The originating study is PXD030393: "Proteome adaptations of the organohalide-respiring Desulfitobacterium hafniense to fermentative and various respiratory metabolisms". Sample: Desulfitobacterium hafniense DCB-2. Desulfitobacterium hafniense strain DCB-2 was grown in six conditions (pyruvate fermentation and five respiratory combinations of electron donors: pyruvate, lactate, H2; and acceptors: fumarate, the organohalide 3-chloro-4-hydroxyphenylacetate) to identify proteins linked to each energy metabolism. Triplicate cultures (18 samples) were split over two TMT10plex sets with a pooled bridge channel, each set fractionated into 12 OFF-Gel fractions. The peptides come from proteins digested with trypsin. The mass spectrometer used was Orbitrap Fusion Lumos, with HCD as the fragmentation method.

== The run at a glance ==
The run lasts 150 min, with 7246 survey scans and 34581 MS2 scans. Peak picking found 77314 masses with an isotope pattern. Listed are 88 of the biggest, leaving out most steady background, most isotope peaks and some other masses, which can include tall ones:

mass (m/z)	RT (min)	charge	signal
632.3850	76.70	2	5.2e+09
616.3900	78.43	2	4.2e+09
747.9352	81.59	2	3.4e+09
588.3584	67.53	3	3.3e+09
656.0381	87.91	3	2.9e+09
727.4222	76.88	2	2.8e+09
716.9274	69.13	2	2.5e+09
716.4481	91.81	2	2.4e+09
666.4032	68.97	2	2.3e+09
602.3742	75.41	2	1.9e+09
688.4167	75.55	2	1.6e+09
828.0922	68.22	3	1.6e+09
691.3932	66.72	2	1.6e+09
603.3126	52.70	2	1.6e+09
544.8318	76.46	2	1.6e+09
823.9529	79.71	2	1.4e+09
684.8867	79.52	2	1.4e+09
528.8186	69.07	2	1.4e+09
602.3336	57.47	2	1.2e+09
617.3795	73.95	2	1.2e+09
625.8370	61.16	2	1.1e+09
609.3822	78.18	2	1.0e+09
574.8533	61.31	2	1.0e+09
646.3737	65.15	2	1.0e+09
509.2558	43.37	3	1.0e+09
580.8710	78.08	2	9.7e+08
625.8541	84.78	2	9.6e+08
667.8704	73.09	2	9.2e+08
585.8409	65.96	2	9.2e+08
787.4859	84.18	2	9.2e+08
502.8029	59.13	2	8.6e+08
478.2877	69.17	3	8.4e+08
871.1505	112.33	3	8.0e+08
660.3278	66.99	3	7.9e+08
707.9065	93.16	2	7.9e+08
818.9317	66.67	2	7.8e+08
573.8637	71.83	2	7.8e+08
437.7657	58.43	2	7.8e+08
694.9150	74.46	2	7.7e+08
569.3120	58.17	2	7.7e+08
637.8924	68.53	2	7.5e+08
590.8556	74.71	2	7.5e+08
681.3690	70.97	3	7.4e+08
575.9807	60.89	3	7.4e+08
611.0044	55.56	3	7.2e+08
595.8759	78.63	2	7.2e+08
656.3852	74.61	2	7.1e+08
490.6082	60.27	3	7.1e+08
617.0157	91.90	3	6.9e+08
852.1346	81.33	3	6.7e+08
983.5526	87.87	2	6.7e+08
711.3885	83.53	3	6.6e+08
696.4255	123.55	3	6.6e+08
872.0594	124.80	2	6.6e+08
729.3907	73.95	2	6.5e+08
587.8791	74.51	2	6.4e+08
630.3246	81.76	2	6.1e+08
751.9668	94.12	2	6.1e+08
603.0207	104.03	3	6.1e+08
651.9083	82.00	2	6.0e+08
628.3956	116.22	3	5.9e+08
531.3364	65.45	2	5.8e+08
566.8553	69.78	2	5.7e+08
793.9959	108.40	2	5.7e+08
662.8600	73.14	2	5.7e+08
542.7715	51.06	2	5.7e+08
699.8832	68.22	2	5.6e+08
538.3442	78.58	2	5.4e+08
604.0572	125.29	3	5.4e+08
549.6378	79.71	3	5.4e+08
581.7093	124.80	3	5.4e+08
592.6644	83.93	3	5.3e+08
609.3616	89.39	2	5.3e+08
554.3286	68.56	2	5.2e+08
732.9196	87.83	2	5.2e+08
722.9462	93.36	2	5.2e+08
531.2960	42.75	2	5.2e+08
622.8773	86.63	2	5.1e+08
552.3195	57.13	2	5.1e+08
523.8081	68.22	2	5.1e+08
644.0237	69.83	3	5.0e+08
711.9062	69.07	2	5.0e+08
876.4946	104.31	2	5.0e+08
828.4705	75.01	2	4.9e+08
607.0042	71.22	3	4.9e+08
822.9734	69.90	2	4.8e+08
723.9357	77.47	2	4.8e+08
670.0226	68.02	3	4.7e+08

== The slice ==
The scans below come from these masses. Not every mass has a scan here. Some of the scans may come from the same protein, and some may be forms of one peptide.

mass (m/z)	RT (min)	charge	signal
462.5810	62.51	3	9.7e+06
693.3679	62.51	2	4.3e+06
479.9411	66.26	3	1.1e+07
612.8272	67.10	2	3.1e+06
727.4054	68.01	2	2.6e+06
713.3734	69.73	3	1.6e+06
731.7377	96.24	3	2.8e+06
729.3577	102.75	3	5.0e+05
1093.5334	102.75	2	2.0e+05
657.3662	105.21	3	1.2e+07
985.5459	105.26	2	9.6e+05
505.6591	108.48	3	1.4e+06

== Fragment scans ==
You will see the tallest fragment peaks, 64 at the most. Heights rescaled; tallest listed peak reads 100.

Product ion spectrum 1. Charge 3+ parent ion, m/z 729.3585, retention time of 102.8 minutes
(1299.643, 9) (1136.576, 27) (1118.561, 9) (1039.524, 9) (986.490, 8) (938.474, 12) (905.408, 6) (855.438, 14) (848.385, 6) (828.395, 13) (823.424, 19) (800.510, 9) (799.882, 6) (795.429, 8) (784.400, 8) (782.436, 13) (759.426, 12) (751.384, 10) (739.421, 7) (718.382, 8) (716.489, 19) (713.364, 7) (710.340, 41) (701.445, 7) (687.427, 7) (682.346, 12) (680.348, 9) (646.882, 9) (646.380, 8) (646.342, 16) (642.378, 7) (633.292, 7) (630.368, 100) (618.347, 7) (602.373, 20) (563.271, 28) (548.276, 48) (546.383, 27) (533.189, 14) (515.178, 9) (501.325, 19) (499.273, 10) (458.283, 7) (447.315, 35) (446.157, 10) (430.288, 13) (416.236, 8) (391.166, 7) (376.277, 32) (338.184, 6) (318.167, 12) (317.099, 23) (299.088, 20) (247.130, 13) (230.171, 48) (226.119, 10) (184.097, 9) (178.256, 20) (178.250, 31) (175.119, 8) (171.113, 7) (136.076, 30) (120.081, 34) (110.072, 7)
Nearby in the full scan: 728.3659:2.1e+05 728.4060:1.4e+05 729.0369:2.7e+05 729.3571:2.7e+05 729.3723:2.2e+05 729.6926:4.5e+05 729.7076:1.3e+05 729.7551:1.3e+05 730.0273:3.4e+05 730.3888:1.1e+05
Annotated peaks:
175.119  y1
338.184  y2
713.364  y5
784.400  y6
855.438  y7
416.236  b2
563.271  b3
710.340  b4
823.424  b5
986.490  b6
938.474  y8-CH4SO
1039.524  y9-CH4SO
1136.576  y10-CH4SO
1299.643  y11-CH4SO
499.273  b3-CH4SO
646.342  b4-CH4SO
759.426  b5-CH4SO
682.346  a4
795.429  a5
391.166  internal-TM[Oxidation]AA
120.081  imm(F)
136.076  imm(Y)
230.171  intact tag
Suggested sequence: [TMT6plex]-GEM[Oxidation]FIYPTM[Oxidation]AAEFVYR (0.99)

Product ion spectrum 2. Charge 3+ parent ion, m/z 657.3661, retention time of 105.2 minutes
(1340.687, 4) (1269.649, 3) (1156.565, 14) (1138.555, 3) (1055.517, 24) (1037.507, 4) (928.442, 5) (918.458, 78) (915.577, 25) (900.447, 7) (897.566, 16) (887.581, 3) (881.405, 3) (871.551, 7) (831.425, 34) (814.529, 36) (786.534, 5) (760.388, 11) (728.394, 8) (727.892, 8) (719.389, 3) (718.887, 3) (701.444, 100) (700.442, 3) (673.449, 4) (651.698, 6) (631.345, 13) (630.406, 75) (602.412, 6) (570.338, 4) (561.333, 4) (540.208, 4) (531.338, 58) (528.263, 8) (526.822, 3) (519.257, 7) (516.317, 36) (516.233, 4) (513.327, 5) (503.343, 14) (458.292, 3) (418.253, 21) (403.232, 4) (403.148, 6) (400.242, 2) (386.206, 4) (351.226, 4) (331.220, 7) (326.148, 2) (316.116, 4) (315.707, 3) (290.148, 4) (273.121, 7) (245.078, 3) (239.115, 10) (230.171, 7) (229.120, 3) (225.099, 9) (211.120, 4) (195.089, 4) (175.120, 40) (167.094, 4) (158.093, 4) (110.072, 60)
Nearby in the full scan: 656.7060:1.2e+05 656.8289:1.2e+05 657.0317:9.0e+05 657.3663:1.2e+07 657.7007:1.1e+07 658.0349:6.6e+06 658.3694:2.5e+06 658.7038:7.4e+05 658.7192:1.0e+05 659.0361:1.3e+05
Annotated peaks:
175.120  y1
290.148  y2
403.232  y3
516.317  y4
631.345  y5
760.388  y6
831.425  y7
918.458  y8
1055.517  y9
528.263  y9^2
1156.565  y10
1269.649  y11
1340.687  y12
331.220  b1
418.253  b2
531.338  b3
630.406  b4
701.444  b5
814.529  b6
915.577  b7
526.822  b8^2
570.338  b9^2
727.892  b12^2
158.093  y1-NH3
273.121  y2-NH3
386.206  y3-NH3
900.447  y8-H2O
1037.507  y9-H2O
519.257  y9-H2O^2
1138.555  y10-H2O
400.242  b2-H2O
513.327  b3-H2O
897.566  b7-H2O
561.333  b9-H2O^2
718.887  b12-H2O^2
503.343  a3
602.412  a4
673.449  a5
786.534  a6
887.581  a7
651.698  p-NH3^3
211.120  internal-TH-CO
225.099  internal-HS
229.120  internal-DL
239.115  internal-TH
245.078  internal-ED
316.116  internal-AED
326.148  internal-THS
403.148  internal-SAED
110.072  imm(H)
230.171  intact tag
719.389  b12-H2O^2 13C
728.394  b12^2 13C
Suggested sequence: [TMT6plex]-TSIVALTHSAEDLLDR (0.99)

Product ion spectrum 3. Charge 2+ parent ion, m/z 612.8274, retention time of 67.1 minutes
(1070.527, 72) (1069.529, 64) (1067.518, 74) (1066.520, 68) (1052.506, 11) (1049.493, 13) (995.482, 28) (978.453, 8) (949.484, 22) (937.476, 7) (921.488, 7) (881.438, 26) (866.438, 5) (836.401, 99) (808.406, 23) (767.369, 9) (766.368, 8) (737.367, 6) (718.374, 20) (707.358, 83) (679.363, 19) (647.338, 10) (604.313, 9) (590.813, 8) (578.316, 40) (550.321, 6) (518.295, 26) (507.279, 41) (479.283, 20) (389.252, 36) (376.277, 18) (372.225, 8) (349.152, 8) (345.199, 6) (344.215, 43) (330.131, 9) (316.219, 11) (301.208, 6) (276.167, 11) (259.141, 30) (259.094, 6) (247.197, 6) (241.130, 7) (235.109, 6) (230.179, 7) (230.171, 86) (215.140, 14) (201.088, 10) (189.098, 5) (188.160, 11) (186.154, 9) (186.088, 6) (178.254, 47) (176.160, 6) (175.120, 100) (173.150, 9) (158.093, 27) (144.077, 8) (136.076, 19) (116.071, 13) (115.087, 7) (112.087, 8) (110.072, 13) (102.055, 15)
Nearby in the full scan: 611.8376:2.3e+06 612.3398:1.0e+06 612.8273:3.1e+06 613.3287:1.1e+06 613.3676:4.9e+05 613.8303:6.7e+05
Annotated peaks:
175.120  y1
276.167  y2
389.252  y3
518.295  y4
647.338  y5
718.374  y6
881.438  y7
344.215  b1
507.279  b2
578.316  b3
707.358  b4
836.401  b5
949.484  b6
158.093  y1-NH3
259.141  y2-NH3
372.225  y3-NH3
316.219  a1
479.283  a2
550.321  a3
679.363  a4
808.406  a5
921.488  a6
604.313  p-NH3^2
201.088  internal-AE
215.140  internal-LT
235.109  internal-YA
259.094  internal-EE
330.131  internal-AEE
102.055  imm(E)
112.087  imm(R-NH3)
136.076  imm(Y)
230.171  intact tag
Suggested sequence: [TMT6plex]-NYAEELTR (0.99)

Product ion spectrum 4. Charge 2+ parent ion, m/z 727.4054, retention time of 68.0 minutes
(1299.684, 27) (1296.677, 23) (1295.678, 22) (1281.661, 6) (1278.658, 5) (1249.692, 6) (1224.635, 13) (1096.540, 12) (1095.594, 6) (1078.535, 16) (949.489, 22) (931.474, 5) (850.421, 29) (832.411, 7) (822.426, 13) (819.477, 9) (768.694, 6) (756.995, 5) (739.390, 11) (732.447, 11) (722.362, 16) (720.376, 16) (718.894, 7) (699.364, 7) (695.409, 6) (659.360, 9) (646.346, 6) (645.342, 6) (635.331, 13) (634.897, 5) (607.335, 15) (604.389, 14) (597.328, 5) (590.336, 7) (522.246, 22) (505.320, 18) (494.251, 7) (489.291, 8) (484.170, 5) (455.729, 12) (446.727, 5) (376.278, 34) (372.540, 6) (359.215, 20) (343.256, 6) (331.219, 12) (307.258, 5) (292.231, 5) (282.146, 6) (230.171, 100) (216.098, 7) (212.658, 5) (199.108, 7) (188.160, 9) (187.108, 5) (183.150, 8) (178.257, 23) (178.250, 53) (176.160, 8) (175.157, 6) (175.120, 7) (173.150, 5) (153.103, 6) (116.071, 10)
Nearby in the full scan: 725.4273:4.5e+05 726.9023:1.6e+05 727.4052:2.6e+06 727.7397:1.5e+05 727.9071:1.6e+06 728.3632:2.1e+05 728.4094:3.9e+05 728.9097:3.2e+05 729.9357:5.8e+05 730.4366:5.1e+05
Annotated peaks:
376.278  y1
505.320  y2
604.389  y3
732.447  y4
819.477  y5
1095.594  y7
359.215  b1
522.246  b2
635.331  b3
722.362  b4
850.421  b5
949.489  b6
1078.535  b7
832.411  b5-H2O
931.474  b6-H2O
331.219  a1
494.251  a2
607.335  a3
822.426  a5
718.894  p-NH3^2
230.171  intact tag
Suggested sequence: [TMT6plex]-EM[Dioxidation]LSQVEK[TMT6plex] (0.90)

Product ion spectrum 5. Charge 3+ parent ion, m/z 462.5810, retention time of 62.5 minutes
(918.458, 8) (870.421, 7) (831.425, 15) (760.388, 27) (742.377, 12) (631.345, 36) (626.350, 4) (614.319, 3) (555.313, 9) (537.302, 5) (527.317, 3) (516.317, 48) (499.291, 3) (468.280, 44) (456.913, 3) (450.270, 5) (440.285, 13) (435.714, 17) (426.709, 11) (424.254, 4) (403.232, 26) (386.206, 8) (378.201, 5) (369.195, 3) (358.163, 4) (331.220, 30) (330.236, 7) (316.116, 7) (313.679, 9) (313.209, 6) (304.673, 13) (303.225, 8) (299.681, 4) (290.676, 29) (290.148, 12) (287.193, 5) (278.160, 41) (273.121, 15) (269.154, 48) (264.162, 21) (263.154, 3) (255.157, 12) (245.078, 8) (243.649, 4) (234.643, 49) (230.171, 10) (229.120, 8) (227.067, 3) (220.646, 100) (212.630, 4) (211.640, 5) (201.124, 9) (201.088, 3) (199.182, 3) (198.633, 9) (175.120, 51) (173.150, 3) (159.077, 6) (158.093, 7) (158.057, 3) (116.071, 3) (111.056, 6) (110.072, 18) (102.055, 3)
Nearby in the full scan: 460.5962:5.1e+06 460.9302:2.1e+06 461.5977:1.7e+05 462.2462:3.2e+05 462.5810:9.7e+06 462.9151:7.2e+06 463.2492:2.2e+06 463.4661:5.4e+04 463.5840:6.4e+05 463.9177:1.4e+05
Compared with scan 2, this peptide measures about 584.36 Da lighter. The peaks in common include scan 2's y1, y2, y3, y4, y5, y6, y7 and y8. Moved by the same mass, divided by the ion's charge: scan 2's b8^2 to 234.643 (b2^2 here), b9^2 to 278.160 (b3^2 here), b12^2 to 435.714 (b6^2 here).
Annotated peaks:
175.120  y1
290.148  y2
403.232  y3
516.317  y4
631.345  y5
760.388  y6
831.425  y7
918.458  y8
331.220  b1
468.280  b2
234.643  b2^2
555.313  b3
278.160  b3^2
626.350  b4
313.679  b4^2
378.201  b5^2
870.421  b6
435.714  b6^2
158.093  y1-NH3
273.121  y2-NH3
386.206  y3-NH3
499.291  y4-NH3
614.319  y5-NH3
742.377  y6-H2O
450.270  b2-H2O
537.302  b3-H2O
269.154  b3-H2O^2
304.673  b4-H2O^2
369.195  b5-H2O^2
426.709  b6-H2O^2
303.225  a1
440.285  a2
527.317  a3
159.077  internal-SA
201.088  internal-AE
201.124  internal-DL-CO
227.067  internal-ED-H2O
229.120  internal-DL
245.078  internal-ED
316.116  internal-AED
358.163  internal-EDL
102.055  imm(E)
110.072  imm(H)
230.171  intact tag
Suggested sequence: [TMT6plex]-THSAEDLLDR (0.99)

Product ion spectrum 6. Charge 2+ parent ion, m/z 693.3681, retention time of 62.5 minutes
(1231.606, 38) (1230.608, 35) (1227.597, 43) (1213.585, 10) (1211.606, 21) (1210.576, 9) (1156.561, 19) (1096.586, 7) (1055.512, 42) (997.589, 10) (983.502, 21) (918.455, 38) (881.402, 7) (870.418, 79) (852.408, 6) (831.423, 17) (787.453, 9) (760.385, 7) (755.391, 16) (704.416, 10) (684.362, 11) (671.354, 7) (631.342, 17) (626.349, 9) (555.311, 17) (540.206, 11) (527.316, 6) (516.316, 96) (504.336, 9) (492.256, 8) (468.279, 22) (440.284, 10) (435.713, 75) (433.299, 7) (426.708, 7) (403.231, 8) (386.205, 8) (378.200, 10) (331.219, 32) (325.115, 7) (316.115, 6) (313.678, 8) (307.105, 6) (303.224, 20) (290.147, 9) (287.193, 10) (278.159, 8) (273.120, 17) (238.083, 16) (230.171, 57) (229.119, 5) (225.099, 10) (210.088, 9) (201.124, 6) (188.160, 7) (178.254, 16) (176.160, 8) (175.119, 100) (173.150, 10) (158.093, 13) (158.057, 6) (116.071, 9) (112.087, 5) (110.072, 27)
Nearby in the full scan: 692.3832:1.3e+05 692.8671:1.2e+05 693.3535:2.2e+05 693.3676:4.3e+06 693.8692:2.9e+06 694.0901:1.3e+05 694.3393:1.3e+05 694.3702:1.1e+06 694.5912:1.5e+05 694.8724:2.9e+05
The same neutral mass as scan 5, in a different charge state and at about the same time. The peaks in common include scan 5's y1, y2, y3, y4, y5, y6, y7 and y8.
Annotated peaks:
175.119  y1
290.147  y2
403.231  y3
516.316  y4
631.342  y5
760.385  y6
831.423  y7
918.455  y8
1055.512  y9
331.219  b1
468.279  b2
555.311  b3
626.349  b4
755.391  b5
378.200  b5^2
870.418  b6
435.713  b6^2
983.502  b7
492.256  b7^2
1096.586  b8
1211.606  b9
158.093  y1-NH3
273.120  y2-NH3
386.205  y3-NH3
852.408  b6-H2O
426.708  b6-H2O^2
303.224  a1
440.284  a2
527.316  a3
684.362  p-H2O^2
201.124  internal-DL-CO
225.099  internal-HS
229.119  internal-DL
316.115  internal-AED
110.072  imm(H)
112.087  imm(R-NH3)
230.171  intact tag
Suggested sequence: [TMT6plex]-THSAEDLLDR (0.99)

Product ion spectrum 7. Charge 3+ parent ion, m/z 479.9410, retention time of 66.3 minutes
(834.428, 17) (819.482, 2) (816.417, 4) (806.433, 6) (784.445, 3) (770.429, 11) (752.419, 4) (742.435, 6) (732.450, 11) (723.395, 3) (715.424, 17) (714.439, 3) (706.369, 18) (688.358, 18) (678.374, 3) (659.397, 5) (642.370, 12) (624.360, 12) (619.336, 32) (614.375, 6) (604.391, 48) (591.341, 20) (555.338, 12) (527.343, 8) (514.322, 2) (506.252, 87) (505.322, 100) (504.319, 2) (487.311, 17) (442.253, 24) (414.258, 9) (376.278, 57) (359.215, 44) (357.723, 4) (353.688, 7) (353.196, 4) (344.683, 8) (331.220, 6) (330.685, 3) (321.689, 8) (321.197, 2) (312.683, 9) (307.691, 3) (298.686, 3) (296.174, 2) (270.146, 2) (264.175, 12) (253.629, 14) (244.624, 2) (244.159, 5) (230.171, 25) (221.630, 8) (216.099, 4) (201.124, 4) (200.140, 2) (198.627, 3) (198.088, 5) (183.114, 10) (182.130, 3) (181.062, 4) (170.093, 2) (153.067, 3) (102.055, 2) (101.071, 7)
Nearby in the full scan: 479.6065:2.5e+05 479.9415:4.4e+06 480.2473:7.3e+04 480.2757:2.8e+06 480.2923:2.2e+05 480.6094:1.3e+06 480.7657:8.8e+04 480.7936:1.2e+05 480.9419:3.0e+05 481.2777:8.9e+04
Against scan 4, this peptide measures about 16.00 Da lighter. Recurring here: that scan's b1, y1, y2, y3, y4 and y5. Moved by the same mass: that scan's b2 to 506.252, b3 to 619.336, b4 to 706.369, b5 to 834.428.
Annotated peaks:
376.278  y1
505.322  y2
604.391  y3
732.450  y4
819.482  y5
359.215  b1
506.252  b2
619.336  b3
706.369  b4
834.428  b5
487.311  y2-H2O
244.159  y2-H2O^2
714.439  y4-H2O
715.424  y4-NH3
357.723  y4-H2O^2
442.253  b2-CH4SO
555.338  b3-CH4SO
642.370  b4-CH4SO
688.358  b4-H2O
770.429  b5-CH4SO
816.417  b5-H2O
331.220  a1
591.341  a3
678.374  a4
806.433  a5
183.114  internal-LS-H2O
198.088  internal-SQ-H2O
201.124  internal-LS
216.099  internal-SQ
101.071  imm(Q)
102.055  imm(E)
230.171  intact tag
Suggested sequence: [TMT6plex]-EM[Oxidation]LSQVEK[TMT6plex] (0.99)

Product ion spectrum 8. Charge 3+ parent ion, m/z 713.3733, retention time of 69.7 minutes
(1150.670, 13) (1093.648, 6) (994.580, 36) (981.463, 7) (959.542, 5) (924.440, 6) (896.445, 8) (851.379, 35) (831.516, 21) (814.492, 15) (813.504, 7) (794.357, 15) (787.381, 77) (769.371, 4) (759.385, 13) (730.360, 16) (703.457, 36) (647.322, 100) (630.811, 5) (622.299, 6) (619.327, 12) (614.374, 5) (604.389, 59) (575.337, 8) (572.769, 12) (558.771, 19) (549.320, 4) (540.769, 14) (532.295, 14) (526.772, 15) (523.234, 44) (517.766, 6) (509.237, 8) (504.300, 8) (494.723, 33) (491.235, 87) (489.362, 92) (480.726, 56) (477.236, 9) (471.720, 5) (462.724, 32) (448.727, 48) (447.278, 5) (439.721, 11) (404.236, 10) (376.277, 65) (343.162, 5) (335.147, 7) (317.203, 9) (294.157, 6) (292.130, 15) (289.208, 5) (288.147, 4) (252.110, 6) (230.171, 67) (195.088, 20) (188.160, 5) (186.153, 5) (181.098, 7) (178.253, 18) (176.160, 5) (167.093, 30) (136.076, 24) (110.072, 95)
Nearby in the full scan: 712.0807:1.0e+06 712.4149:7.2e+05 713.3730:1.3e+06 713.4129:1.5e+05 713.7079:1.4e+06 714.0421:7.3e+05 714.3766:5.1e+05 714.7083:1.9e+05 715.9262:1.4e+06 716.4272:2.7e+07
Annotated peaks:
376.277  y1
489.362  y2
604.389  y3
703.457  y4
831.516  y5
994.580  y6
1093.648  y7
1150.670  y8
317.203  b1
404.236  b2
532.295  b3
647.322  b4
794.357  b5
851.379  b6
494.723  b7^2
523.234  b8^2
572.769  b9^2
813.504  y5-H2O
814.492  y5-NH3
730.360  b5-CH4SO
787.381  b6-CH4SO
924.440  b7-CH4SO
981.463  b8-CH4SO
289.208  a1
504.300  a3
619.327  a4
167.093  internal-GH-CO
195.088  internal-GH
252.110  internal-GHG
292.130  internal-YQ
294.157  internal-HGV
343.162  internal-QVD
110.072  imm(H)
136.076  imm(Y)
230.171  intact tag
Suggested sequence: [TMT6plex]-SSQDM[Oxidation]GHGVYQVDIK[TMT6plex] (0.99)

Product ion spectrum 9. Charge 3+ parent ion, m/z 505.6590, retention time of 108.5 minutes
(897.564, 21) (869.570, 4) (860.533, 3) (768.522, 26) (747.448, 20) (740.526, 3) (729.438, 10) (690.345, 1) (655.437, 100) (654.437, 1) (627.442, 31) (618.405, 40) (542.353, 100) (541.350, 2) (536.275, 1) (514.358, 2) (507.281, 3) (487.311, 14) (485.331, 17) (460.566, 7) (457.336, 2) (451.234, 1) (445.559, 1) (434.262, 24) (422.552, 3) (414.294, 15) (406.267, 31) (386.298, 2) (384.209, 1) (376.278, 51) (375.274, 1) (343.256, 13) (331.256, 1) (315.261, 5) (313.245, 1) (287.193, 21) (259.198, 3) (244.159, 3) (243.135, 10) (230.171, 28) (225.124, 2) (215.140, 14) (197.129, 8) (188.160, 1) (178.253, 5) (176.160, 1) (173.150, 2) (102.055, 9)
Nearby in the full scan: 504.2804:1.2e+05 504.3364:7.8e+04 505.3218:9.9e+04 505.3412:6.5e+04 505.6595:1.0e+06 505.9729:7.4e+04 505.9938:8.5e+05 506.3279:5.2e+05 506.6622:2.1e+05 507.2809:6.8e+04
Annotated peaks:
376.278  y1
618.405  y3
747.448  y4
860.533  y5
487.311  y6^2
343.256  b1
414.294  b2
485.331  b3
542.353  b4
655.437  b5
768.522  b6
897.564  b7
244.159  y2-H2O^2
729.438  y4-H2O
315.261  a1
386.298  a2
457.336  a3
514.358  a4
627.442  a5
740.526  a6
869.570  a7
215.140  internal-LQ[Deamidated]-CO
243.135  internal-LQ[Deamidated]
102.055  imm(E)
230.171  intact tag
Suggested sequence: [TMT6plex]-LAAGLLQ[Deamidated]LEK[TMT6plex] (0.99)

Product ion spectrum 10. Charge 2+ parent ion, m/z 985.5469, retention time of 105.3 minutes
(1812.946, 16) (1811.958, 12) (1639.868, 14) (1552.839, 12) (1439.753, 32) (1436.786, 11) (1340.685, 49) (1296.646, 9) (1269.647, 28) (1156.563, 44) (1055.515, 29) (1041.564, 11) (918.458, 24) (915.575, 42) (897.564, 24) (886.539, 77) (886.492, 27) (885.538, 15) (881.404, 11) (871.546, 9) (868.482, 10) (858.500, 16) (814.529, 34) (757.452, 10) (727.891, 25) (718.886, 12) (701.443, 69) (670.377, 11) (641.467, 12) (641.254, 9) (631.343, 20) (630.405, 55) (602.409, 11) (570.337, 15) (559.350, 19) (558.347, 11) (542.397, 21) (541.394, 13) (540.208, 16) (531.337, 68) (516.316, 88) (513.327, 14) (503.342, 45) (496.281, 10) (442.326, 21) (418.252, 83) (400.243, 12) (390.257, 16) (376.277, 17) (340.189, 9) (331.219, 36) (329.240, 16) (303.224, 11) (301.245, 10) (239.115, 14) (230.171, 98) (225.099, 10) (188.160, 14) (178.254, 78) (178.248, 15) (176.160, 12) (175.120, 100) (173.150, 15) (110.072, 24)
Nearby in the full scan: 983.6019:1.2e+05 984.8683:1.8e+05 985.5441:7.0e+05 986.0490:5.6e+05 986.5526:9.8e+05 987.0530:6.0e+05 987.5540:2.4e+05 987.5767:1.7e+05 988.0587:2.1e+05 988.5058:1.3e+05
Same neutral mass as scan 2, in a different charge state and at about the same time. Recurring here: scan 2's y1, y4, y5, y8, y9, y10, y11 and y12.
Annotated peaks:
175.120  y1
516.316  y4
631.343  y5
918.458  y8
1055.515  y9
1156.563  y10
1269.647  y11
1340.685  y12
1439.753  y13
1552.839  y14
1639.868  y15
331.219  b1
418.252  b2
531.337  b3
630.405  b4
701.443  b5
814.529  b6
915.575  b7
570.337  b9^2
670.377  b11^2
727.891  b12^2
400.243  b2-H2O
513.327  b3-H2O
897.564  b7-H2O
718.886  b12-H2O^2
303.224  a1
390.257  a2
503.342  a3
602.409  a4
225.099  internal-HS
239.115  internal-TH
110.072  imm(H)
230.171  intact tag
Suggested sequence: [TMT6plex]-TSIVALTHSAEDLLDR (0.99)

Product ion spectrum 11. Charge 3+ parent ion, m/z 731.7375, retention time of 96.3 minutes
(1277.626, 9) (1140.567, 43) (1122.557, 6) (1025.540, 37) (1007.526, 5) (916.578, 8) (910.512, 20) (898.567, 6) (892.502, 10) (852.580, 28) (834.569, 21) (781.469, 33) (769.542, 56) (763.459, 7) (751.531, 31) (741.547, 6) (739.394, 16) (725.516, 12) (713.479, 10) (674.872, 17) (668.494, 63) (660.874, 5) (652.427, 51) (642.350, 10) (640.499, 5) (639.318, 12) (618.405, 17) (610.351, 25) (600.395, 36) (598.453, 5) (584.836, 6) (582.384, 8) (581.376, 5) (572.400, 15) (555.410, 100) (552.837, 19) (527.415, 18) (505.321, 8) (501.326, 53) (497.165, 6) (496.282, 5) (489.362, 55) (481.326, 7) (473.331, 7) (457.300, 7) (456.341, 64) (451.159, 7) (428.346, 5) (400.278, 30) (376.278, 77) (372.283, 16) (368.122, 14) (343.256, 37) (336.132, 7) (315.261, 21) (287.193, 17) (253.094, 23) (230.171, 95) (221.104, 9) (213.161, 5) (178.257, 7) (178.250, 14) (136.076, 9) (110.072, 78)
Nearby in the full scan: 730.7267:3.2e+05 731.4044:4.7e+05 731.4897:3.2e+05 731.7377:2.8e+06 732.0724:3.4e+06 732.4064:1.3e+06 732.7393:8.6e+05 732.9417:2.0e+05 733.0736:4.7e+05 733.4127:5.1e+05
Annotated peaks:
376.278  y1
489.362  y2
652.427  y3
781.469  y4
910.512  y5
1025.540  y6
1140.567  y7
1277.626  y8
639.318  y8^2
343.256  b1
456.341  b2
555.410  b3
668.494  b4
769.542  b5
916.578  b6
584.836  b8^2
642.350  b9^2
763.459  y4-H2O
892.502  y5-H2O
1007.526  y6-H2O
1122.557  y7-H2O
751.531  b5-H2O
852.580  b6-CH4SO
898.567  b6-H2O
315.261  a1
428.346  a2
527.415  a3
640.499  a4
741.547  a5
213.161  internal-LV
253.094  internal-HD
368.122  internal-HDD
497.165  internal-HDDE
110.072  imm(H)
136.076  imm(Y)
230.171  intact tag
Suggested sequence: [TMT6plex]-ILVLTM[Oxidation]HDDEEYLK[TMT6plex] (0.99)

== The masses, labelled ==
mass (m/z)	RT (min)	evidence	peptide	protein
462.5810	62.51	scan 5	[TMT6plex]-THSAEDLLDR	Chemotaxis protein CheA (B8FTS1)
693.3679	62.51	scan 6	[TMT6plex]-THSAEDLLDR	Chemotaxis protein CheA (B8FTS1)
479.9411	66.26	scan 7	[TMT6plex]-EM[Oxidation]LSQVEK[TMT6plex]	Chemotaxis protein CheA (B8FTS1)
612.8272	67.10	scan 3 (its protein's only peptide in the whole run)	[TMT6plex]-NYAEELTR	Transcriptional regulator, LysR family (B8FUZ3) (rests on one peptide)
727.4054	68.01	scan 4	[TMT6plex]-EM[Dioxidation]LSQVEK[TMT6plex]	Chemotaxis protein CheA (B8FTS1)
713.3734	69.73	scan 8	[TMT6plex]-SSQDM[Oxidation]GHGVYQVDIK[TMT6plex]	Chemotaxis protein CheA (B8FTS1)
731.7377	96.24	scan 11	[TMT6plex]-ILVLTM[Oxidation]HDDEEYLK[TMT6plex]	Stage 0 sporulation protein A homolog (B8G137)
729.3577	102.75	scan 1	[TMT6plex]-GEM[Oxidation]FIYPTM[Oxidation]AAEFVYR	Stage 0 sporulation protein A homolog (B8G137)
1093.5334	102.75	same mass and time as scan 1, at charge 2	[TMT6plex]-GEM[Oxidation]FIYPTM[Oxidation]AAEFVYR	Stage 0 sporulation protein A homolog (B8G137)
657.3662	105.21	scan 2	[TMT6plex]-TSIVALTHSAEDLLDR	Chemotaxis protein CheA (B8FTS1)
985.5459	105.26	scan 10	[TMT6plex]-TSIVALTHSAEDLLDR	Chemotaxis protein CheA (B8FTS1)
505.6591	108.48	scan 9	[TMT6plex]-LAAGLLQ[Deamidated]LEK[TMT6plex]	Chemotaxis protein CheA (B8FTS1)

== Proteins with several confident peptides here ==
- Scans 1 and 11: 2 peptides of Stage 0 sporulation protein A homolog (Dhaf_1194, B8G137). These scans cover residues 81-94 and 124-139 of its 217 residues.
- Scans 2, 4, 5, 6, 7, 8, 9 and 10: 5 peptides of Chemotaxis protein CheA (Dhaf_4155, B8FTS1). These scans cover residues 31-40, 68-83, 108-115 and 175-189 of its 729 residues.